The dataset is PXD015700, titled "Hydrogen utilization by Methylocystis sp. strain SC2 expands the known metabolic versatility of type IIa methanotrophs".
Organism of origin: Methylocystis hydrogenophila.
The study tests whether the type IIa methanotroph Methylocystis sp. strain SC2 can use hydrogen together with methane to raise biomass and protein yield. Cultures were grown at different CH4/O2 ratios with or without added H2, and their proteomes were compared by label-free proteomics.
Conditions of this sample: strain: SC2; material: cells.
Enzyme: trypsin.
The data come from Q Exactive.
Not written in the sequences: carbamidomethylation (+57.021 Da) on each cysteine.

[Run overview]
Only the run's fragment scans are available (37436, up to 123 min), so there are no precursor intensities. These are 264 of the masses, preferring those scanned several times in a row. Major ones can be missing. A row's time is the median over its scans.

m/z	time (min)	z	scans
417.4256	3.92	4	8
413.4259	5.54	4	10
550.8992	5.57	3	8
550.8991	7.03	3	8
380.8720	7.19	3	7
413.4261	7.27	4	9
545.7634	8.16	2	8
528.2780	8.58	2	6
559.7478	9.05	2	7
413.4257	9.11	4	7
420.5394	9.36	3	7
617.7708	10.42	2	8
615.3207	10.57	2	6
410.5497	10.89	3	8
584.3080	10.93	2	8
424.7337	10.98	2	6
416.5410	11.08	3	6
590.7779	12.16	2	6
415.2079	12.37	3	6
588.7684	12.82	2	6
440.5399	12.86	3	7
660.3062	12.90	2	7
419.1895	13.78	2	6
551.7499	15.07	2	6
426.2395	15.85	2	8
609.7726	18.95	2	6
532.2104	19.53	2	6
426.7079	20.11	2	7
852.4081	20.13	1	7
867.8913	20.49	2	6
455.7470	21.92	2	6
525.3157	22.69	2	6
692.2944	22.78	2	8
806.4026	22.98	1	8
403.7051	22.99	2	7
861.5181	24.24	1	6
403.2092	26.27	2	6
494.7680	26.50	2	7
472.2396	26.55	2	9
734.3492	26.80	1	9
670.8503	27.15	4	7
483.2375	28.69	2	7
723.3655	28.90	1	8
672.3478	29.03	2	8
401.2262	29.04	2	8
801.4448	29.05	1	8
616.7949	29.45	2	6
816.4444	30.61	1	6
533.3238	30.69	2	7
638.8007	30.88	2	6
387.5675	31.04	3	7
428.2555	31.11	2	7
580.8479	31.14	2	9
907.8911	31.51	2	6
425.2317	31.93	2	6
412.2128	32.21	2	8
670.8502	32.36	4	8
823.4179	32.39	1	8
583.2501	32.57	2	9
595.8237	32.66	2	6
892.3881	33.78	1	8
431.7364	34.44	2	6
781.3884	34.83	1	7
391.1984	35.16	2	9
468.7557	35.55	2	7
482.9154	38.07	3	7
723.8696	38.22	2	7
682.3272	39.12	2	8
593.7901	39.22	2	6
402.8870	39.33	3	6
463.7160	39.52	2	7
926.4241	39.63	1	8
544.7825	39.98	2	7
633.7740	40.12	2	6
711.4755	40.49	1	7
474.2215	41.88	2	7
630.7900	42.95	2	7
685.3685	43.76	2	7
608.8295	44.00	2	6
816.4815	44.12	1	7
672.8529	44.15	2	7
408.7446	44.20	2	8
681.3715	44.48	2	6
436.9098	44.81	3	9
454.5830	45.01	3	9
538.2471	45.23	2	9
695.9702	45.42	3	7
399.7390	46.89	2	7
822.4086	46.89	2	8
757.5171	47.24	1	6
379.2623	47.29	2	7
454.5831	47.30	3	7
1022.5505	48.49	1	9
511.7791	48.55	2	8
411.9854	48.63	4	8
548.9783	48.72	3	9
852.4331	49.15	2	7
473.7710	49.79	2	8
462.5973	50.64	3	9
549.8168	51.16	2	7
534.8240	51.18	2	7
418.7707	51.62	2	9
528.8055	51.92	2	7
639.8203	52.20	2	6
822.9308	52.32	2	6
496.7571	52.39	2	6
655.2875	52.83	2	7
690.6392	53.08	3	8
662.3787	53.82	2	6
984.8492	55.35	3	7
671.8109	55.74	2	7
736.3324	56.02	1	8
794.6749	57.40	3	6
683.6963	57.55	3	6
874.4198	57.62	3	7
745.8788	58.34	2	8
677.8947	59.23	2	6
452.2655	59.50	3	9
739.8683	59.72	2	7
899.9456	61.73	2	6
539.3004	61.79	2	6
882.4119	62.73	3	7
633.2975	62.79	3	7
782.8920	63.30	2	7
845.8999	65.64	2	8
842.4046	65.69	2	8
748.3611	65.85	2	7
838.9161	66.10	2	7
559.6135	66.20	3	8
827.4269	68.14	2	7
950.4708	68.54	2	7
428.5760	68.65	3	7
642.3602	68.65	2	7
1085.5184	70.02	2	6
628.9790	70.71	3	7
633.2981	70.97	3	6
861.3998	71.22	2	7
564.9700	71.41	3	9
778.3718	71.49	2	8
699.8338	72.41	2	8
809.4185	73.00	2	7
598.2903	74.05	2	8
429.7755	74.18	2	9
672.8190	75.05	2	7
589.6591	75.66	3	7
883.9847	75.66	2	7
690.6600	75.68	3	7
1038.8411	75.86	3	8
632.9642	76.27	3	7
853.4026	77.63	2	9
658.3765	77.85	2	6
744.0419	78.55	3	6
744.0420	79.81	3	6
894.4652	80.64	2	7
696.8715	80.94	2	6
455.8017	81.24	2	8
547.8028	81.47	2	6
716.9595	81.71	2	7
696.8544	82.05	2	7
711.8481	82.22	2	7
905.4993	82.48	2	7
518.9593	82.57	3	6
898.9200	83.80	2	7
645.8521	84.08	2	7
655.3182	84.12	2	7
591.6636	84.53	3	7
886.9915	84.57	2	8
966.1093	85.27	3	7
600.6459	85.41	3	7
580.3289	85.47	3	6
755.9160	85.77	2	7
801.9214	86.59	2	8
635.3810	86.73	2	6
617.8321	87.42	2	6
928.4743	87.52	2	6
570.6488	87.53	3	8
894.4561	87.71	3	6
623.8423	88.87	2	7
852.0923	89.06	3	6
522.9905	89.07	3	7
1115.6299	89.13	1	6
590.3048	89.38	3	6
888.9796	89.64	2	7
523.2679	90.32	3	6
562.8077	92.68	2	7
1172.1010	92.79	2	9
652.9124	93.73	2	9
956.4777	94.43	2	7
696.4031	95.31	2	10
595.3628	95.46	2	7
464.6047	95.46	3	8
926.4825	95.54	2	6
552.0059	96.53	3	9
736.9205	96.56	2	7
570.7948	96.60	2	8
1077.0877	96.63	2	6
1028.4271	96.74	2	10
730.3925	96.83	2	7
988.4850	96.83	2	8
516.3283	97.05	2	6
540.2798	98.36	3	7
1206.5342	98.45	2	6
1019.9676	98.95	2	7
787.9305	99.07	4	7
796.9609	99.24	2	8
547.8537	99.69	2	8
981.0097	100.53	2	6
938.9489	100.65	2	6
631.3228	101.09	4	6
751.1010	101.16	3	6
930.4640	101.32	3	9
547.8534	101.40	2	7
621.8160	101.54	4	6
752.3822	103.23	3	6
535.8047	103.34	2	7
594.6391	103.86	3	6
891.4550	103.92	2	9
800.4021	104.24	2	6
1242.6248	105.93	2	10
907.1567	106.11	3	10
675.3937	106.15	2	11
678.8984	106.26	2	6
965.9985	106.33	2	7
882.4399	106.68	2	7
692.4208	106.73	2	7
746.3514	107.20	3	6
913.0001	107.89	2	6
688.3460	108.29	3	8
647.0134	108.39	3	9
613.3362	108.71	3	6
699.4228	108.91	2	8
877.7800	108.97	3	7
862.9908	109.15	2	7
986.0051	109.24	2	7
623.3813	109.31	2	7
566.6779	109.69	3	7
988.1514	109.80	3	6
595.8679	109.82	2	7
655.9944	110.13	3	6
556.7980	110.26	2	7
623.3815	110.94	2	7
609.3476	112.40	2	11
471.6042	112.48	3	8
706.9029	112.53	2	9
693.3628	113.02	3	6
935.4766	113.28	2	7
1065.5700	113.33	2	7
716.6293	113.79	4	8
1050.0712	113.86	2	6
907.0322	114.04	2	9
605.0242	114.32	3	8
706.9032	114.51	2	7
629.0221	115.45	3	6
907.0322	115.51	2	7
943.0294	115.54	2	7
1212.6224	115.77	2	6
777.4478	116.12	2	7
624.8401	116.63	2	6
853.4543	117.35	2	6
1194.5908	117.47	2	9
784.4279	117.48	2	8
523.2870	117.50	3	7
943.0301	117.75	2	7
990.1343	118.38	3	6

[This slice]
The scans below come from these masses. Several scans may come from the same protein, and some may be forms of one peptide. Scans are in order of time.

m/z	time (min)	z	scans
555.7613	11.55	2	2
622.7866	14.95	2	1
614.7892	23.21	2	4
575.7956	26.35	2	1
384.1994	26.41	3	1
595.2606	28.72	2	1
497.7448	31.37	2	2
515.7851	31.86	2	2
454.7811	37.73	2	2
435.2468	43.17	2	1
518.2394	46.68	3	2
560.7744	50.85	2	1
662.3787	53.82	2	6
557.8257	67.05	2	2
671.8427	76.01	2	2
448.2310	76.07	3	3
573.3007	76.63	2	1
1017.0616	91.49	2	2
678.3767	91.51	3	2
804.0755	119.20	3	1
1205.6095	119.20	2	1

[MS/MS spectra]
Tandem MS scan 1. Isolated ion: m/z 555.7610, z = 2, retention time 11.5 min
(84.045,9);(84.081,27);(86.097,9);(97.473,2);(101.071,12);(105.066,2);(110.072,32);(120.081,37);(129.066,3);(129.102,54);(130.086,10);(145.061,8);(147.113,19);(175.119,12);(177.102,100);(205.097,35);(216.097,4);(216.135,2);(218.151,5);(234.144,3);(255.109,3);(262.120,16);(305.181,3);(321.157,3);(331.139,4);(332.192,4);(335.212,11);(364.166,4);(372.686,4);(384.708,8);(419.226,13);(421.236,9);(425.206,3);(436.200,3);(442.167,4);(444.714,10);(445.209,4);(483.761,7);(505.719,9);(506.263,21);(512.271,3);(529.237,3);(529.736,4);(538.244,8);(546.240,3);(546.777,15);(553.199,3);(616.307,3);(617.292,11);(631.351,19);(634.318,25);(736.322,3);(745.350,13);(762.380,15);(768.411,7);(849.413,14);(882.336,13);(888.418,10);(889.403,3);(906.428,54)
Assignment: GFGSQQSSNAK
Probability: 99%
Interpreted peaks: 177.102: a2 | 129.102: y1-H2O | 906.428: y9 | 120.081: imm. F | 205.097: b2 | 84.081: imm. K-NH3 | 634.318: y6 | 506.263: y5 | 147.113: y1 | 262.120: b3 | 762.380: y7 | 849.413: y8 | 419.226: y4 | 745.350: y7-NH3 | 101.071: imm. Q | 617.292: y6-NH3 | 130.086: y1-NH3 | 888.418: y9-H2O | 444.714: y9-H2O++ | 84.045: imm. Q-NH3 | 145.061: int GS | 218.151: y2 | 372.686: y7-H2O++ | 216.097: int SQ | 445.209: y9-NH3++ | 331.139: b4-H2O | 332.192: y3 | 889.403: y9-NH3 | 616.307: y6-H2O | 425.206: y8++

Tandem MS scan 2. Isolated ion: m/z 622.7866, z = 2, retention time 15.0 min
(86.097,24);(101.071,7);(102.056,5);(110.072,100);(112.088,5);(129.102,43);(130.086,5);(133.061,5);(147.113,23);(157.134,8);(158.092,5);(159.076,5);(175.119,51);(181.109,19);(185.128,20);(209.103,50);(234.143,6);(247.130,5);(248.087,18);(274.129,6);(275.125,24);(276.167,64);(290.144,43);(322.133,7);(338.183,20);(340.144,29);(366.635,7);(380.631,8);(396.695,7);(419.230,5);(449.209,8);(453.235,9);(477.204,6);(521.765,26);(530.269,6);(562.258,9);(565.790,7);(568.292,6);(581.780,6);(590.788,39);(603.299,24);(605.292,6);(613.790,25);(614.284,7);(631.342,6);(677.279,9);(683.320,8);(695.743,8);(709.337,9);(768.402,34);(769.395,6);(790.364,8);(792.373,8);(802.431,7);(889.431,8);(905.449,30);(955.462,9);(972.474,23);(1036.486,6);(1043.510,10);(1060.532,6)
Assignment: HAM(+15.99)VIDGNDTR
Probability: 99%
Interpreted peaks: 110.072: imm. H | 276.167: y2 | 175.119: y1 | 209.103: b2 | 590.788: precursor-CH4SO++ | 613.790: precursor-H2O++ | 86.097: imm. L/I | 972.474: y9-CH4SO | 181.109: a2 | 1043.510: y10-CH4SO | 677.279: y6 | 562.258: y5 | 889.431: y8 | 790.364: y7 | 683.320: b6 | 614.284: precursor-NH3++ | 1036.486: y9 | 568.292: b5 | 112.088: imm. R-NH3 | 158.092: y1-NH3

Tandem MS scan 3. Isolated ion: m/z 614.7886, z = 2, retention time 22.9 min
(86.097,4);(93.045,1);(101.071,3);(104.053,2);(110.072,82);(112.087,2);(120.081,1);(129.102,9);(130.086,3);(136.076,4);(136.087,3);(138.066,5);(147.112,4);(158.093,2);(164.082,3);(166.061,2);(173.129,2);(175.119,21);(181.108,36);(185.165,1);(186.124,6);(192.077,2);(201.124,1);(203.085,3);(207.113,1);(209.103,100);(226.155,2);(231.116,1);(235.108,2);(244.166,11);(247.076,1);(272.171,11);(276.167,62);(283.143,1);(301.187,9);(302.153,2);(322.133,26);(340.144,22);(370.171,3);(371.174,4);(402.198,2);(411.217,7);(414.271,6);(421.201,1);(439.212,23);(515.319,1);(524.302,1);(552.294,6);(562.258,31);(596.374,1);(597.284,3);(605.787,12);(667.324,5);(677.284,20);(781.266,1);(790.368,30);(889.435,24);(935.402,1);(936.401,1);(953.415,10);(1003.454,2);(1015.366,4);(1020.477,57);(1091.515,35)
Relative to scan 2, the neutral mass is about 16.00 Da lighter. The peaks in common include scan 2's b2, y1, y2, y5, y6, y7 and y8. Shifted by that mass: that scan's b5 to 552.294, b6 to 667.324, y9 to 1020.477.
Assignment: HAMVIDGNDTR
Probability: 99%
Interpreted peaks: 209.103: b2 | 110.072: imm. H | 276.167: y2 | 1020.477: y9 | 181.108: a2 | 1091.515: y10 | 562.258: y5 | 790.368: y7 | 322.133: b3-H2O | 889.435: y8 | 439.212: b4 | 340.144: b3 | 175.119: y1 | 677.284: y6 | 605.787: precursor-H2O++ | 953.415: b9 | 411.217: a4 | 552.294: b5 | 667.324: b6 | 86.097: imm. L/I | 203.085: int AM | 1003.454: y9-NH3 | 158.093: y1-NH3 | 104.053: imm. M | 112.087: imm. R-NH3 | 302.153: int AMV | 936.401: b9-H2O 13C | 421.201: b4-H2O | 524.302: a5 | 935.402: b9-H2O | 231.116: int MV

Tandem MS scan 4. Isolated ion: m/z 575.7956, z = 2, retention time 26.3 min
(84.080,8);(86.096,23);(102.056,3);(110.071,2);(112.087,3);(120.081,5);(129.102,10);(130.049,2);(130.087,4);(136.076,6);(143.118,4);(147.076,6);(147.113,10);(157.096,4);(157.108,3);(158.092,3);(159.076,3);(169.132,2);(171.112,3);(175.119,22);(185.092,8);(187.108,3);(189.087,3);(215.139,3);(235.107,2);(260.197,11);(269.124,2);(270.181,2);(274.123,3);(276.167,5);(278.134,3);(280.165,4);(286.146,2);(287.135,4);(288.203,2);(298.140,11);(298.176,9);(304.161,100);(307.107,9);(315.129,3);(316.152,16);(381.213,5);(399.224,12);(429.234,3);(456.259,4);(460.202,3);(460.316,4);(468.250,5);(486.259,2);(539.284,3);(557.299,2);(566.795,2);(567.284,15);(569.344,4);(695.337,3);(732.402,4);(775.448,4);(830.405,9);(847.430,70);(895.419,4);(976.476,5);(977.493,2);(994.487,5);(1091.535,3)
Assignment: RVAEIYDER
Probability: 99%
Interpreted peaks: 304.161: y2 | 847.430: b7 | 86.096: imm. L/I | 175.119: y1 | 567.284: precursor-NH3++ | 830.405: b7-NH3 | 136.076: imm. Y | 276.167: b5-H2O++ | 976.476: b8 | 994.487: y8 | 456.259: b4 | 143.118: int VA-CO | 287.135: y2-NH3 | 895.419: y7 | 569.344: b5 | 732.402: b6 | 157.108: y1-H2O | 171.112: int VA | 158.092: y1-NH3 | 112.087: imm. R-NH3 | 102.056: imm. E | 695.337: y5 | 566.795: precursor-H2O++

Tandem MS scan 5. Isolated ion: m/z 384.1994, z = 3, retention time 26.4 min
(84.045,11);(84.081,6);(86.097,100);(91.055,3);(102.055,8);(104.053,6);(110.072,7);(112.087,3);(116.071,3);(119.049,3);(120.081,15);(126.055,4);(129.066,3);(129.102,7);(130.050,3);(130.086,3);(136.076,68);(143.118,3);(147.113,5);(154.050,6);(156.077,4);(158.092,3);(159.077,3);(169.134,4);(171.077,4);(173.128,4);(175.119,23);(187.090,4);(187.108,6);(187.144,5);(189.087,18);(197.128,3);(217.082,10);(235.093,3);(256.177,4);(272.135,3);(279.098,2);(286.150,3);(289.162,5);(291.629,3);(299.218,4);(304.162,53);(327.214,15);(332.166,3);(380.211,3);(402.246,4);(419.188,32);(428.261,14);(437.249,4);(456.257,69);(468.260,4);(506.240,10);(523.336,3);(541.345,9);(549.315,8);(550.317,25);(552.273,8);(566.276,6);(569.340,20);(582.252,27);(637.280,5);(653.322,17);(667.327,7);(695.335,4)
The same neutral mass as scan 4, at another charge and at about the same time. The peaks in common include that scan's b4, b5, y1, y2 and y5.
Assignment: RVAEIYDER
Probability: 99%
Interpreted peaks: 86.097: imm. L/I | 456.257: b4 | 136.076: imm. Y | 304.162: y2 | 419.188: y3 | 582.252: y4 | 175.119: y1 | 569.340: b5 | 327.214: b3 | 120.081: b2-NH3++ | 428.261: a4 | 84.045: imm. E-H2O | 541.345: a5 | 102.055: imm. E | 256.177: b2 | 695.335: y5 | 299.218: a3 | 112.087: imm. R-NH3 | 291.629: y4++ | 158.092: y1-NH3 | 286.150: y2-H2O | 332.166: y8+++ | 279.098: int YD

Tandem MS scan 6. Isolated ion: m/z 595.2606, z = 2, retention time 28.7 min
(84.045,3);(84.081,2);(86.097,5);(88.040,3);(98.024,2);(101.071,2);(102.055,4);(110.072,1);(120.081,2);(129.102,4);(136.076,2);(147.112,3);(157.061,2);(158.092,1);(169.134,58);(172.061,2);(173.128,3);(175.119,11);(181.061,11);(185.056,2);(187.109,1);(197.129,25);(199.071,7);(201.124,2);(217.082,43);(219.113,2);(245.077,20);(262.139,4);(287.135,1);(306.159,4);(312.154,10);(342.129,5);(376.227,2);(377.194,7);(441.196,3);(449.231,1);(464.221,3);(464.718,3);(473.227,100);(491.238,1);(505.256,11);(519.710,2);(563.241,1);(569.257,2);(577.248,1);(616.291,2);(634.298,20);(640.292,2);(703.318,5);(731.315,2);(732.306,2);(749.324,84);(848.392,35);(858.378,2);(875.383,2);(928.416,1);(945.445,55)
Assignment: DEPVDEQAMR
Probability: 99%
Interpreted peaks: 473.227: y8++ | 749.324: y6 | 169.134: int PV-CO | 945.445: y8 | 217.082: a2 | 848.392: y7 | 197.129: int PV | 245.077: b2 | 634.298: y5 | 505.256: y4 | 175.119: y1 | 312.154: int PVD | 377.194: y3 | 342.129: b3 | 306.159: y2 | 102.055: imm. E | 441.196: b4 | 88.040: a1 | 84.045: imm. E-H2O | 464.718: y8-NH3++ | 464.221: y8-H2O++ | 731.315: y6-H2O | 616.291: y5-H2O | 569.257: int PVDEQ | 101.071: imm. Q | 640.292: int PVDEQA | 928.416: y8-NH3 | 158.092: y1-NH3

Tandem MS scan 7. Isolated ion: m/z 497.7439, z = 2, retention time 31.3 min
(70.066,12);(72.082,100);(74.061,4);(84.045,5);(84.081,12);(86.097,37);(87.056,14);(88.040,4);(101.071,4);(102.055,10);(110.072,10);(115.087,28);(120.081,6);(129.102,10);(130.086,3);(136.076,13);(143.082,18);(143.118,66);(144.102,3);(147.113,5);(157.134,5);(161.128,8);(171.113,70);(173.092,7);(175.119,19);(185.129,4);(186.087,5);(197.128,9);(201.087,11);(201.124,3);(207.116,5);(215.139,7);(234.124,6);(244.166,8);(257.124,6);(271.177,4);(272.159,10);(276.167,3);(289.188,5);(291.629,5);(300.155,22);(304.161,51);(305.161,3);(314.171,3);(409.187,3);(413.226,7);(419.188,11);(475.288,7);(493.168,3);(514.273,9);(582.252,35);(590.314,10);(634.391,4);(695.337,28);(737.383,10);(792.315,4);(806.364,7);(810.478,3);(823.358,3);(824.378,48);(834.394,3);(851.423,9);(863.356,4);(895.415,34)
Relative to scan 5, the neutral mass is about 156.10 Da lighter. Shared peaks include scan 5's y1, y2, y3, y4, y4++ and y5. Shifted by that mass: that scan's b3 to 171.113 (b2 here), b4 to 300.155 (b3 here).
Assignment: VAEIYDER
Probability: 99%
Interpreted peaks: 72.082: imm. V | 171.113: b2 | 143.118: a2 | 304.161: y2 | 824.378: y6 | 86.097: imm. L/I | 582.252: y4 | 895.415: y7 | 695.337: y5 | 300.155: b3 | 175.119: y1 | 136.076: imm. Y | 201.087: int AE | 419.188: y3 | 272.159: a3 | 102.055: imm. E | 173.092: int AE-CO | 806.364: y6-H2O | 291.629: y4++ | 84.045: imm. E-H2O | 88.040: imm. D | 314.171: int AEI

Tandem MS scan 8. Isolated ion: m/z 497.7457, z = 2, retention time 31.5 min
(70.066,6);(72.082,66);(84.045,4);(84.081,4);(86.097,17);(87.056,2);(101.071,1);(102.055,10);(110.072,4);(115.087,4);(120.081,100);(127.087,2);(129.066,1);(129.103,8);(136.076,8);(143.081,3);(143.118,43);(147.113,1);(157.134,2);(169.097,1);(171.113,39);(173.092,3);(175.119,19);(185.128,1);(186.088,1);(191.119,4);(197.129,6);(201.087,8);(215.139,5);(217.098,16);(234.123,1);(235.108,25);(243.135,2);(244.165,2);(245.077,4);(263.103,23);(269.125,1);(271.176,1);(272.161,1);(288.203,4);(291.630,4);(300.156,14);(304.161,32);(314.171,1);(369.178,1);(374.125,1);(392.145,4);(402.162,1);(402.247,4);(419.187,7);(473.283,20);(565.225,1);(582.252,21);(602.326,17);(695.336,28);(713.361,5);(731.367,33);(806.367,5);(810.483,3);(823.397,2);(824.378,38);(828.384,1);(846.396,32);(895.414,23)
The same precursor as scan 7 and at about the same time. Recurring here: that scan's y1, y2, y3, y4, y4++, y5, y6 and y7.
Assignment: VAEIYDER
Probability: 99%
Interpreted peaks: 72.082: imm. V | 143.118: a2 | 171.113: b2 | 824.378: y6 | 304.161: y2 | 695.336: y5 | 895.414: y7 | 582.252: y4 | 175.119: y1 | 86.097: imm. L/I | 300.156: b3 | 102.055: imm. E | 201.087: int AE | 136.076: imm. Y | 419.187: y3 | 215.139: int EI-CO | 806.367: y6-H2O | 84.045: imm. E-H2O | 291.630: y4++ | 245.077: int DE | 173.092: int AE-CO | 243.135: int EI | 402.162: y3-NH3 | 565.225: y4-NH3 | 272.161: a3 | 314.171: int AEI

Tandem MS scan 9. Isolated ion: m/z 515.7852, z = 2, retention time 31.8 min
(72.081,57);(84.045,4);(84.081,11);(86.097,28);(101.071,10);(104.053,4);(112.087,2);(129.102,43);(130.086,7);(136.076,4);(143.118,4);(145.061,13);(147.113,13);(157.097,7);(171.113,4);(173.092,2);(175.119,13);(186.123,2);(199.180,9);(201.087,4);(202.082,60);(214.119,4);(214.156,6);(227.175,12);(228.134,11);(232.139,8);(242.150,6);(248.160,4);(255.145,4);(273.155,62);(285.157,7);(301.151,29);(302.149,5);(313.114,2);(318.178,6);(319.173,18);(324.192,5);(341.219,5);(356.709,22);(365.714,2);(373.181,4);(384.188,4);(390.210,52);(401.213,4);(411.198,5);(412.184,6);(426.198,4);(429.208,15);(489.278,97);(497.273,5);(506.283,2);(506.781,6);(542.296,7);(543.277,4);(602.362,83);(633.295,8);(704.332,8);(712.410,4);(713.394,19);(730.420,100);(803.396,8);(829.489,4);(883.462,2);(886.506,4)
Assignment: SGGVQIVASGR
Probability: 99%
Interpreted peaks: 730.420: y7 | 489.278: y5 | 602.362: y6 | 273.155: a4 | 202.082: b3 | 72.081: imm. V | 390.210: y4 | 129.102: int GV-CO | 301.151: b4 | 86.097: imm. L/I | 356.709: y7-H2O++ | 713.394: y7-NH3 | 319.173: y3 | 429.208: b5 | 175.119: y1 | 145.061: b2 | 228.134: int VQ | 101.071: imm. Q | 232.139: y2 | 542.296: b6 | 285.157: int GVQ | 157.097: int GV | 412.184: b5-NH3 | 242.150: int QI | 506.781: precursor-H2O++ | 214.156: int QI-CO | 302.149: y3-NH3 | 341.219: int VQI | 411.198: b5-H2O | 171.113: int VA | 401.213: a5 | 829.489: y8 | 143.118: int VA-CO | 886.506: y9 | 214.119: int GGV | 373.181: y4-NH3 | 84.045: imm. Q-NH3 | 365.714: y7++ | 112.087: imm. R-NH3

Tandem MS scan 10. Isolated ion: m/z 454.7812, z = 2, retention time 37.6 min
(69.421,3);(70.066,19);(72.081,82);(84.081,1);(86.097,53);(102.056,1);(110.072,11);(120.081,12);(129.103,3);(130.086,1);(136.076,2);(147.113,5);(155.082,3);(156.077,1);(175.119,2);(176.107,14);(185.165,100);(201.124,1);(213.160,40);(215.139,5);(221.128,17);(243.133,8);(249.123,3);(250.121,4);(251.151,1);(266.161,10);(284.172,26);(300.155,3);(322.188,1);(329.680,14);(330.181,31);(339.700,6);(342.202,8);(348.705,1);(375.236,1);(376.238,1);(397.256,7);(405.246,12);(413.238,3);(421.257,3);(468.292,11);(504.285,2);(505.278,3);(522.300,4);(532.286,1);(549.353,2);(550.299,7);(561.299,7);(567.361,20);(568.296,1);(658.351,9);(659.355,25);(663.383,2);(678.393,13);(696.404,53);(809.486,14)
Assignment: VLEVALHK
Probability: 99%
Interpreted peaks: 185.165: a2 | 72.081: imm. V | 86.097: imm. L/I | 696.404: y6 | 213.160: b2 | 284.172: y2 | 567.361: y5 | 809.486: y7 | 678.393: y6-H2O | 405.246: y7++ | 468.292: y4 | 110.072: imm. H | 266.161: y2-H2O | 342.202: b3 | 243.133: int LE | 397.256: y3 | 339.700: y6-H2O++ | 147.113: y1 | 215.139: int LE-CO | 421.257: int VALH | 300.155: int EVA | 413.238: int LEVA | 129.103: y1-H2O | 84.081: imm. K-NH3 | 130.086: y1-NH3 | 348.705: y6++ | 102.056: imm. E | 251.151: int LH | 322.188: int ALH

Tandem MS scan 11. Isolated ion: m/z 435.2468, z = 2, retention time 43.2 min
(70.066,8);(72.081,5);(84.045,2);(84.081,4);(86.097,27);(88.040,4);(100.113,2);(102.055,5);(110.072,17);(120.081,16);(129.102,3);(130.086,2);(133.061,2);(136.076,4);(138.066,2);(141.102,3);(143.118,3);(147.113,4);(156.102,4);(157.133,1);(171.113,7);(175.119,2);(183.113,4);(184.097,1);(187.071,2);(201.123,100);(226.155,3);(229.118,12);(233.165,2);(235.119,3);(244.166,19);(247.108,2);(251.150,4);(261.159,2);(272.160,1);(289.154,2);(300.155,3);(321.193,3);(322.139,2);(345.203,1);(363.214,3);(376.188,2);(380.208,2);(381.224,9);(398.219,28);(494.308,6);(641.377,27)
Assignment: DIFLHPK
Probability: 98%
Interpreted peaks: 201.123: a2 | 398.219: int FLH | 641.377: y5 | 86.097: imm. L/I | 244.166: y2 | 110.072: imm. H | 120.081: imm. F | 229.118: b2 | 381.224: y3 | 70.066: imm. P | 494.308: y4 | 251.150: int LH | 88.040: a1 | 84.081: imm. K-NH3 | 147.113: y1 | 321.193: y5++ | 129.102: y1-H2O | 226.155: y2-H2O | 235.119: int HP | 363.214: y3-H2O | 233.165: int IF-CO | 376.188: b3 | 130.086: y1-NH3 | 261.159: int IF

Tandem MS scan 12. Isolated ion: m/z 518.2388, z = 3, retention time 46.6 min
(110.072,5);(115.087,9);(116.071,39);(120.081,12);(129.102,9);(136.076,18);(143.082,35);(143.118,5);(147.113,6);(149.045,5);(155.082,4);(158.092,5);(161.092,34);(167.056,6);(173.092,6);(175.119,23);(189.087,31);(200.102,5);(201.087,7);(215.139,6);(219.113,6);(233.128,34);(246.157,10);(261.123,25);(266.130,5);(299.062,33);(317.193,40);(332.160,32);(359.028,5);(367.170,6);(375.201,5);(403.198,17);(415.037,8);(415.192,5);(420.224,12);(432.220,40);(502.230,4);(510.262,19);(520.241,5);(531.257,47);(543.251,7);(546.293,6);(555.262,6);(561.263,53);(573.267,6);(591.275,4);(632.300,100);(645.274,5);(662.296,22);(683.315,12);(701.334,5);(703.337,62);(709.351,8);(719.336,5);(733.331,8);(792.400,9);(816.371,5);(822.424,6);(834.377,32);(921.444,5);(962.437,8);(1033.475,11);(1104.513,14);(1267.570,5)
Assignment: STPYAAQMAAEDAAR
Probability: 99%
Interpreted peaks: 632.300: y6 | 703.337: y7 | 561.263: y5 | 531.257: int PYAAQ | 432.220: y4 | 317.193: y3 | 143.082: int AA | 233.128: int PY-CO | 161.092: a2 | 332.160: int PYA | 834.377: y8 | 189.087: b2 | 261.123: int PY | 175.119: y1 | 662.296: int PYAAQM | 136.076: imm. Y | 403.198: int PYAA | 1104.513: y11 | 1033.475: y10 | 246.157: y2 | 115.087: int AA-CO | 962.437: y9 | 201.087: int AE | 543.251: y5-H2O | 573.267: b6-H2O | 173.092: int AE-CO | 1267.570: y12 | 415.192: y4-NH3 | 719.336: b7 | 520.241: b5 | 158.092: y1-NH3 | 816.371: y8-H2O | 200.102: int AQ | 502.230: b5-H2O | 591.275: b6

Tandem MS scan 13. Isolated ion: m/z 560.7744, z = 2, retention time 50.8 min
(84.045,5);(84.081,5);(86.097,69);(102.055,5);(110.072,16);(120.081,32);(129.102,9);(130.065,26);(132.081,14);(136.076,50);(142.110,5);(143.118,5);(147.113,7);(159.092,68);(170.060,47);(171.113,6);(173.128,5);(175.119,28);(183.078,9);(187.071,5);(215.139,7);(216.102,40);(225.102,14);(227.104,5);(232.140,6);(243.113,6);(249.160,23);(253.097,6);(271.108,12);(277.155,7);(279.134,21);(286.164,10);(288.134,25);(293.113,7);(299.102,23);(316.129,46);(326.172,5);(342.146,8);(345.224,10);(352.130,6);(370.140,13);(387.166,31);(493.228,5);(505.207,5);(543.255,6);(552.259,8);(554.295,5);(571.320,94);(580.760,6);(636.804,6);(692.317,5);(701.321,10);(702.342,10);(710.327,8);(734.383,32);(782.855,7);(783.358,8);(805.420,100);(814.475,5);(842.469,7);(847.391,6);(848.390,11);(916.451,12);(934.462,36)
Assignment: WEAYPEVAR
Probability: 99%
Interpreted peaks: 805.420: y7 | 571.320: y5 | 159.092: imm. W | 136.076: imm. Y | 316.129: b2 | 934.462: y8 | 734.383: y6 | 387.166: b3 | 175.119: y1 | 288.134: a2 | 916.451: y8-H2O | 345.224: y3 | 286.164: y5++ | 552.259: precursor-NH3++ | 277.155: y5-H2O++ | 171.113: int VA | 102.055: imm. E | 143.118: int VA-CO | 554.295: y5-NH3 | 326.172: int PEV | 227.104: int PE | 84.045: imm. E-H2O

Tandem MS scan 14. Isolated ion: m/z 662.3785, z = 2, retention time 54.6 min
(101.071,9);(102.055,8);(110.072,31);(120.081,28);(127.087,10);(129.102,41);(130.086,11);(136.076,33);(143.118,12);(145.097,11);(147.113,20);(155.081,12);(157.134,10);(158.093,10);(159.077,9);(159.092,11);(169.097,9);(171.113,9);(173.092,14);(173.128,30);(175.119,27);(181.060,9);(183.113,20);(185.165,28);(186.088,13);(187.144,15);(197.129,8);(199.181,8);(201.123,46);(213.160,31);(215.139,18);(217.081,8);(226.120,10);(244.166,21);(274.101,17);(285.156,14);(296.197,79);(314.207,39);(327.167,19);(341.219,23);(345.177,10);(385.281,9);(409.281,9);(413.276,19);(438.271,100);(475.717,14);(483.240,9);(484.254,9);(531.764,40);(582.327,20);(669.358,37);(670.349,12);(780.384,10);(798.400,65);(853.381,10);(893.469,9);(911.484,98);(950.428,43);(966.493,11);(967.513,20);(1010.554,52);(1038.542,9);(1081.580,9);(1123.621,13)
Assignment: VTIVLESGSPPPK
Probability: 99%
Interpreted peaks: 438.271: y4 | 911.484: y9 | 296.197: b3-H2O | 798.400: y8 | 1010.554: y10 | 201.123: b2 | 129.102: y1-H2O | 314.207: b3 | 669.358: y7 | 213.160: int IV | 173.128: a2 | 185.165: int IV-CO | 341.219: y3 | 244.166: y2 | 183.113: b2-H2O | 582.327: y6 | 147.113: y1 | 413.276: b4 | 215.139: int TI | 274.101: int ESG | 187.144: int TI-CO | 130.086: y1-NH3 | 780.384: y8-H2O | 385.281: a4 | 893.469: y9-H2O | 102.055: imm. E | 217.081: int ES | 197.129: int TI-H2O

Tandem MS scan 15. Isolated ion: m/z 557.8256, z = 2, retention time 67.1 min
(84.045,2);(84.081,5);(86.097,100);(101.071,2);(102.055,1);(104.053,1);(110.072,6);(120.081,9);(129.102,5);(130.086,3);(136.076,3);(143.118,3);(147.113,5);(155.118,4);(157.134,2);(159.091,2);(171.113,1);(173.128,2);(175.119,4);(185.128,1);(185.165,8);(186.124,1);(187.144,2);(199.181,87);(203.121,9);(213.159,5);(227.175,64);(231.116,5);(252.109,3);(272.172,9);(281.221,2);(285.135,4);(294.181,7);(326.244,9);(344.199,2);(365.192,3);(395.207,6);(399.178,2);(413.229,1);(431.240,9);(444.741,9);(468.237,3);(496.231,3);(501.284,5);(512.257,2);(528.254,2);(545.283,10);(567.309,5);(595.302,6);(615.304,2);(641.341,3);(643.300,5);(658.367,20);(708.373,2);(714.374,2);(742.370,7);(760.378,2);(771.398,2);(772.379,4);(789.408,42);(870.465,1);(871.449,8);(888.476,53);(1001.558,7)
Assignment: LLVMLNHFK
Probability: 99%
Interpreted peaks: 86.097: imm. L/I | 199.181: a2 | 227.175: b2 | 888.476: y7 | 789.408: y6 | 658.367: y5 | 545.283: y4 | 203.121: int VM-CO | 431.240: y3 | 444.741: y7++ | 120.081: imm. F | 326.244: b3 | 185.165: int LV-CO | 871.449: y7-NH3 | 294.181: y2 | 1001.558: y8 | 110.072: imm. H | 395.207: y6++ | 129.102: y1-H2O | 147.113: y1 | 213.159: int LV | 84.081: imm. K-NH3 | 231.116: int VM | 501.284: y8++ | 772.379: y6-NH3 | 285.135: int HF | 496.231: int MLNH | 641.341: y5-NH3 | 365.192: int LNH | 252.109: int NH | 130.086: y1-NH3 | 399.178: int NHF | 528.254: y4-NH3 | 344.199: int LVM | 413.229: y3-H2O | 104.053: imm. M

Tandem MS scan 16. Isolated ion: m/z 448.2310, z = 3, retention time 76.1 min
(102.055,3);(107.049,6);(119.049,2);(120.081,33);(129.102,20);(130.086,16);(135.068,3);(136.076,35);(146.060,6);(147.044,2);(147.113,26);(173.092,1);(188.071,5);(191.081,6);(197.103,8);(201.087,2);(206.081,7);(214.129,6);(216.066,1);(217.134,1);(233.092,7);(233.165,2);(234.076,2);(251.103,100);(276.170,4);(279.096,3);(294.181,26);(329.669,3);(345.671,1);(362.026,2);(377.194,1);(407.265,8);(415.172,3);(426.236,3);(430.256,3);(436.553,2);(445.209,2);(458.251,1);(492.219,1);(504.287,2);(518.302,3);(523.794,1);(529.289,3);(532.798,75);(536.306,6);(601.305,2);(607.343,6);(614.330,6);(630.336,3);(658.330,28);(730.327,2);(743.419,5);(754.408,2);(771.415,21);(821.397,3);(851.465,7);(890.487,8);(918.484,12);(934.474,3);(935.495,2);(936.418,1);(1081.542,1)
Assignment: DYGRPFAEIFK
Probability: 99%
Interpreted peaks: 251.103: a2 | 532.798: y9++ | 136.076: imm. Y | 120.081: imm. F | 294.181: y2 | 147.113: y1 | 129.102: y1-H2O | 130.086: y1-NH3 | 407.265: y3 | 851.465: y7 | 614.330: y10++ | 536.306: y4 | 214.129: int GR | 607.343: y5 | 276.170: y2-H2O | 279.096: b2 | 102.055: imm. E | 518.302: y4-H2O | 426.236: y7++ | 445.209: int PFAE | 504.287: y8++ | 754.408: y6 | 201.087: int AE | 936.418: b8 | 492.219: b4 | 377.194: int YGR | 523.794: y9-H2O++ | 458.251: int GRPF | 173.092: int AE-CO

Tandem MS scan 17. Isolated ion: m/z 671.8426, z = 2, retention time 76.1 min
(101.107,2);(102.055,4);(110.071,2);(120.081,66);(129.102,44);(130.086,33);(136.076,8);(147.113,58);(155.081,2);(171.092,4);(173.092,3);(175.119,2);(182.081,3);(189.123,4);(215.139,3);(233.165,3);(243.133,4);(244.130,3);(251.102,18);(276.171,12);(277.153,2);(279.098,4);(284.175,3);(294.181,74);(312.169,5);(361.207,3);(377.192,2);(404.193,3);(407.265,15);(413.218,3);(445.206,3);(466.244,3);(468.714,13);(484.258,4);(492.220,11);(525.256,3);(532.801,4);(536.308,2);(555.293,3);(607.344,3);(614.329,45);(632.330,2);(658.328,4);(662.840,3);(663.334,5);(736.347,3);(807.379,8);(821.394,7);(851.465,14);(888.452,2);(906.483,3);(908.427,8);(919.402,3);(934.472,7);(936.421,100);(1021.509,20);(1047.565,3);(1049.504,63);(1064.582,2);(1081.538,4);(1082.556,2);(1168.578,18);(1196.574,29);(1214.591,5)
Same neutral mass as scan 16, in a different charge state and at about the same time. Shared peaks include scan 16's y1, y2, y3, y4, y5, y7, y9++ and y10++.
Assignment: DYGRPFAEIFK
Probability: 99%
Interpreted peaks: 936.421: b8 | 294.181: y2 | 120.081: imm. F | 1049.504: b9 | 147.113: y1 | 614.329: y10++ | 129.102: y1-H2O | 130.086: y1-NH3 | 1196.574: b10 | 1021.509: a9 | 251.102: a2 | 1168.578: a10 | 407.265: y3 | 851.465: y7 | 468.714: b8++ | 276.171: y2-H2O | 492.220: b4 | 136.076: imm. Y | 807.379: b7 | 908.427: a8 | 663.334: precursor-NH3++ | 102.055: imm. E | 279.098: b2 | 532.801: y9++ | 243.133: int EI | 525.256: b9++ | 662.840: precursor-H2O++ | 215.139: int EI-CO | 607.344: y5 | 445.206: int PFAE | 404.193: b7++ | 919.402: b8-NH3 | 736.347: b6 | 1047.565: y9-NH3 | 101.107: imm. K | 1064.582: y9 | 377.192: int YGR | 536.308: y4 | 277.153: y2-NH3

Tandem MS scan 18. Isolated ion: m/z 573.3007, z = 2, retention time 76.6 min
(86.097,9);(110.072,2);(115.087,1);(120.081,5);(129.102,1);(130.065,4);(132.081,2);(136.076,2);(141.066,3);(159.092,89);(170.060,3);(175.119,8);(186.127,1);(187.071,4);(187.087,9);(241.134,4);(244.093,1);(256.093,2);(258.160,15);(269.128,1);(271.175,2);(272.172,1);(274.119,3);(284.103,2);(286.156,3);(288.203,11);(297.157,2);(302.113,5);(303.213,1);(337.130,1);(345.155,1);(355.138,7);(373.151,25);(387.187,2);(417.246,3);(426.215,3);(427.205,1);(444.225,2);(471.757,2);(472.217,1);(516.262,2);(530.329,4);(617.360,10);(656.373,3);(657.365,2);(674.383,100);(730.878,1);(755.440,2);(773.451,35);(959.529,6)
Assignment: ADWVGSLELR
Probability: 99%
Interpreted peaks: 674.383: y6 | 159.092: imm. W | 773.451: y7 | 373.151: b3 | 258.160: int WV-CO | 288.203: y2 | 617.360: y5 | 86.097: imm. L/I | 175.119: y1 | 355.138: b3-H2O | 959.529: y8 | 302.113: int DW | 187.071: b2 | 530.329: y4 | 286.156: int WV | 417.246: y3 | 656.373: y6-H2O | 274.119: int DW-CO | 471.757: y8-NH3++ | 444.225: a4 | 755.440: y7-H2O | 387.187: int GSLE | 271.175: y2-NH3 | 472.217: b4 | 345.155: a3

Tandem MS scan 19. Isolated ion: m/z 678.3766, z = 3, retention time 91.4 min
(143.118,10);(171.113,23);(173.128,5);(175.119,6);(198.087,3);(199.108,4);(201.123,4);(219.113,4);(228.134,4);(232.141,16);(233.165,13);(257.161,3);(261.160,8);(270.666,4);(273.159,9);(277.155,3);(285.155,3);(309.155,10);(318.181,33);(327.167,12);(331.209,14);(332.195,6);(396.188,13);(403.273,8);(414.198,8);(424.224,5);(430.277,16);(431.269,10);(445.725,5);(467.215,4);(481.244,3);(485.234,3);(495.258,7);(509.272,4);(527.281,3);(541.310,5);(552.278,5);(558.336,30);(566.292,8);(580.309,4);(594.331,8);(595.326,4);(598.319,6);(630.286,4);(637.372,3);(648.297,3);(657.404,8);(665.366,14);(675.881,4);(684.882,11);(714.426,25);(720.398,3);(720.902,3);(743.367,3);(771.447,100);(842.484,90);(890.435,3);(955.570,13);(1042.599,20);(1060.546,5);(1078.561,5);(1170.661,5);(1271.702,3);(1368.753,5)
Assignment: VAFIYAPTQSLAGGVQVVGR
Probability: 99%
Interpreted peaks: 771.447: y8 | 842.484: y9 | 318.181: b3 | 558.336: y5 | 714.426: y7 | 171.113: b2 | 1042.599: y11 | 232.141: y2 | 430.277: y4 | 331.209: y3 | 665.366: b6 | 233.165: int FI-CO | 955.570: y10 | 327.167: int PTQ | 684.882: y14++ | 431.269: b4 | 143.118: a2 | 309.155: int PTQ-H2O | 657.404: y6 | 403.273: a4 | 414.198: int PTQS | 261.160: int FI | 594.331: b5 | 495.258: int AFIY | 332.195: int AFI | 175.119: y1 | 598.319: int PTQSLA | 1368.753: y14 | 1060.546: b10-H2O | 1078.561: b10 | 1170.661: y12 | 424.224: int FIY | 541.310: y5-NH3 | 173.128: int SL-CO | 199.108: int PT | 219.113: int AF | 675.881: y14-H2O++ | 201.123: int SL | 228.134: int VQ | 720.902: y15++ 13C | 285.155: int GVQ | 277.155: int IY | 527.281: int PTQSL | 720.398: y15++ | 637.372: a6 | 1271.702: y13

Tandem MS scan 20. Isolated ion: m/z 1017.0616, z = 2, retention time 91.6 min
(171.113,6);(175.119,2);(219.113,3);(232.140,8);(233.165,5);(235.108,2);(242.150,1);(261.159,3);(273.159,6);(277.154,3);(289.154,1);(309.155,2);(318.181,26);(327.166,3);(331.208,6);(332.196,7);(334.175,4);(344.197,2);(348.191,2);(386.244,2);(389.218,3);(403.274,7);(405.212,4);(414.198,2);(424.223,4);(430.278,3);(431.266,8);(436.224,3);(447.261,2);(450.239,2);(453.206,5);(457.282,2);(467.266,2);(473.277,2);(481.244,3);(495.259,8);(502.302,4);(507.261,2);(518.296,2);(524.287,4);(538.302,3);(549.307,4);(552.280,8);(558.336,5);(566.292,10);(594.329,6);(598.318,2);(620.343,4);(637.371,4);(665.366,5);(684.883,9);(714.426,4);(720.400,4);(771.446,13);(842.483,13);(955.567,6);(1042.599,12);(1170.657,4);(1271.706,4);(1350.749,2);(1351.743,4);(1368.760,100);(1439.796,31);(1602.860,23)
Same neutral mass as scan 19, at another charge and at about the same time. Recurring here: that scan's y9, y10, y11, y12, y13, y14, y14++ and y15++.
Assignment: VAFIYAPTQSLAGGVQVVGR
Probability: 99%
Interpreted peaks: 1368.760: y14 | 1439.796: y15 | 318.181: b3 | 1602.860: y16 | 771.446: y8 | 842.483: y9 | 1042.599: y11 | 684.883: y14++ | 232.140: y2 | 495.259: int AFIY | 431.266: b4 | 332.196: int AFI | 331.208: y3 | 955.567: y10 | 171.113: b2 | 594.329: b5 | 665.366: b6 | 233.165: int FI-CO | 558.336: y5 | 1170.657: y12 | 720.400: y15++ | 1271.706: y13 | 424.223: int FIY | 637.371: a6 | 714.426: y7 | 1351.743: y14-NH3 | 261.159: int FI | 219.113: int AF | 430.278: y4 | 277.154: int IY | 327.166: int PTQ | 348.191: int IYA | 598.318: int PTQSLA | 1350.749: y14-H2O | 235.108: int YA | 414.198: int PTQS | 309.155: int PTQ-H2O | 175.119: y1 | 242.150: int LAG

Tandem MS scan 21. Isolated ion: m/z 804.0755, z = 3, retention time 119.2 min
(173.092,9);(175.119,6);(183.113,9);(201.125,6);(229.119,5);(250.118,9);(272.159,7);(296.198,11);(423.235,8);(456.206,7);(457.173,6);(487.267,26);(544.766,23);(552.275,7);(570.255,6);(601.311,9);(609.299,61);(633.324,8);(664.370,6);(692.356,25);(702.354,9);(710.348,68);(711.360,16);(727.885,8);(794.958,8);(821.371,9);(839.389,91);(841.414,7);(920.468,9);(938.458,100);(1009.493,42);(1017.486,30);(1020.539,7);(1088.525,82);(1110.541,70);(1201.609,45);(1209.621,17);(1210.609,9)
Assignment: IDGSLFSPAEALVTAVETGETFR
Probability: 99%
Interpreted peaks: 938.458: y8 | 839.389: y7 | 1088.525: b11 | 1110.541: y10 | 710.348: y6 | 609.299: y5 | 1201.609: b12 | 1009.493: y9 | 1017.486: b10 | 1209.621: y11 | 173.092: int TA | 821.371: y7-H2O | 423.235: y3 | 633.324: b6 | 552.275: y4 | 272.159: int VTA | 175.119: y1 | 201.125: a2 | 229.119: b2

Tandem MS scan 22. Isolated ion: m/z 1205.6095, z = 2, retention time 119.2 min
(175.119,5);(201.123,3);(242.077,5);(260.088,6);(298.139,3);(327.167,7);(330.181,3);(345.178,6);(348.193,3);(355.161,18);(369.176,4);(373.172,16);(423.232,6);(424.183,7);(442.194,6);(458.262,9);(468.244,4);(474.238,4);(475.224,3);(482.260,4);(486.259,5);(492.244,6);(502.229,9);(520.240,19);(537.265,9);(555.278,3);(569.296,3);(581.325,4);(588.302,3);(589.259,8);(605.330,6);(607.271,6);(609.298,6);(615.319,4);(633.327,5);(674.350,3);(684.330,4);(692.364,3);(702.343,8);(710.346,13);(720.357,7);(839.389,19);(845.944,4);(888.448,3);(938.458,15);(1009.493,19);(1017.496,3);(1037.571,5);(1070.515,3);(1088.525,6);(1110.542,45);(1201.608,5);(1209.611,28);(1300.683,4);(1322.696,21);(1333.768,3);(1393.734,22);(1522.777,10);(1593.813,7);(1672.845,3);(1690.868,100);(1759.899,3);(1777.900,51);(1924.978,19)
Same neutral mass as scan 21, in a different charge state and at about the same time. Shared peaks include that scan's y3, y5, y6, y7, y8, y9, y10 and y11.
Assignment: IDGSLFSPAEALVTAVETGETFR
Probability: 99%
Interpreted peaks: 1690.868: y16 | 1777.900: y17 | 1110.542: y10 | 1209.611: y11 | 1393.734: y13 | 1322.696: y12 | 1924.978: y18 | 1009.493: y9 | 839.389: y7 | 355.161: b4-H2O | 373.172: b4 | 938.458: y8 | 710.346: y6 | 1522.777: y14 | 458.262: a5 | 702.343: b7-H2O | 1593.813: y15 | 720.357: b7 | 423.232: y3 | 1088.525: b11 | 605.330: a6 | 345.178: a4 | 609.298: y5 | 260.088: int DGS | 242.077: int DGS-H2O | 175.119: y1 | 633.327: b6 | 1201.608: b12 | 486.259: b5 | 482.260: int PAEAL | 369.176: int PAEA | 845.944: y16++ | 615.319: b6-H2O | 468.244: b5-H2O | 1300.683: b13 | 1017.496: b10 | 348.193: int SLF | 298.139: int PAE | 1070.515: b11-H2O | 1759.899: y17-H2O | 888.448: b9 | 692.364: a7 | 201.123: a2 | 1672.845: y16-H2O | 330.181: int SLF-H2O

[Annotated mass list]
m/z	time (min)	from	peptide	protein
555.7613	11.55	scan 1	GFGSQQSSNAK	Endonuclease/exonuclease/phosphatase family protein (A0A3G8M6F0)
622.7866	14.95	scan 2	HAM(+15.99)VIDGNDTR	Endonuclease/exonuclease/phosphatase family protein (A0A3G8M6F0)
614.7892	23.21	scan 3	HAMVIDGNDTR	Endonuclease/exonuclease/phosphatase family protein (A0A3G8M6F0)
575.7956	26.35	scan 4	RVAEIYDER	Endonuclease/exonuclease/phosphatase family protein (A0A3G8M6F0)
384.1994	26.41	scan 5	RVAEIYDER	Endonuclease/exonuclease/phosphatase family protein (A0A3G8M6F0)
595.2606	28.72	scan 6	DEPVDEQAMR	Endonuclease/exonuclease/phosphatase family protein (A0A3G8M6F0)
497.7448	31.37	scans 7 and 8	VAEIYDER	Endonuclease/exonuclease/phosphatase family protein (A0A3G8M6F0)
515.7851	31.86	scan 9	SGGVQIVASGR	Endonuclease/exonuclease/phosphatase family protein (A0A3G8M6F0)
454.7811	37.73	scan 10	VLEVALHK	mch
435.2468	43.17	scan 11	DIFLHPK	Endonuclease/exonuclease/phosphatase family protein (A0A3G8M6F0)
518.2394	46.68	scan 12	STPYAAQMAAEDAAR	rpsK
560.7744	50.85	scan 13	WEAYPEVAR	a variant or close relative of Endonuclease/exonuclease/phosphatase family protein (A0A3G8M6F0)
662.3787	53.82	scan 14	VTIVLESGSPPPK	mch
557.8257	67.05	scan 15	LLVMLNHFK	Endonuclease/exonuclease/phosphatase family protein (A0A3G8M6F0)
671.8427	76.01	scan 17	DYGRPFAEIFK	mch
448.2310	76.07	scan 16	DYGRPFAEIFK	mch
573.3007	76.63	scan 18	ADWVGSLELR	Endonuclease/exonuclease/phosphatase family protein (A0A3G8M6F0)
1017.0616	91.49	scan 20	VAFIYAPTQSLAGGVQVVGR	mch
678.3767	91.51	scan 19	VAFIYAPTQSLAGGVQVVGR	mch
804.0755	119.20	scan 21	IDGSLFSPAEALVTAVETGETFR	mch
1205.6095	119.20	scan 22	IDGSLFSPAEALVTAVETGETFR	mch

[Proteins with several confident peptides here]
- Scans 1, 2, 3, 4, 5, 6, 7, 8, 9, 11, 13, 15 and 18: 10 peptides of Endonuclease/exonuclease/phosphatase family protein (EHO51_08170, A0A3G8M6F0, Methylocystis rosea) or of its close relatives.
- Scans 10, 14, 16, 17, 19, 20, 21 and 22: 5 peptides of Methenyltetrahydromethanopterin cyclohydrolase (mch, A0ABX6EIA6, Methylocystis rosea). These scans cover residues 145-157, 174-201, 270-280 and 289-311 of its 326 residues.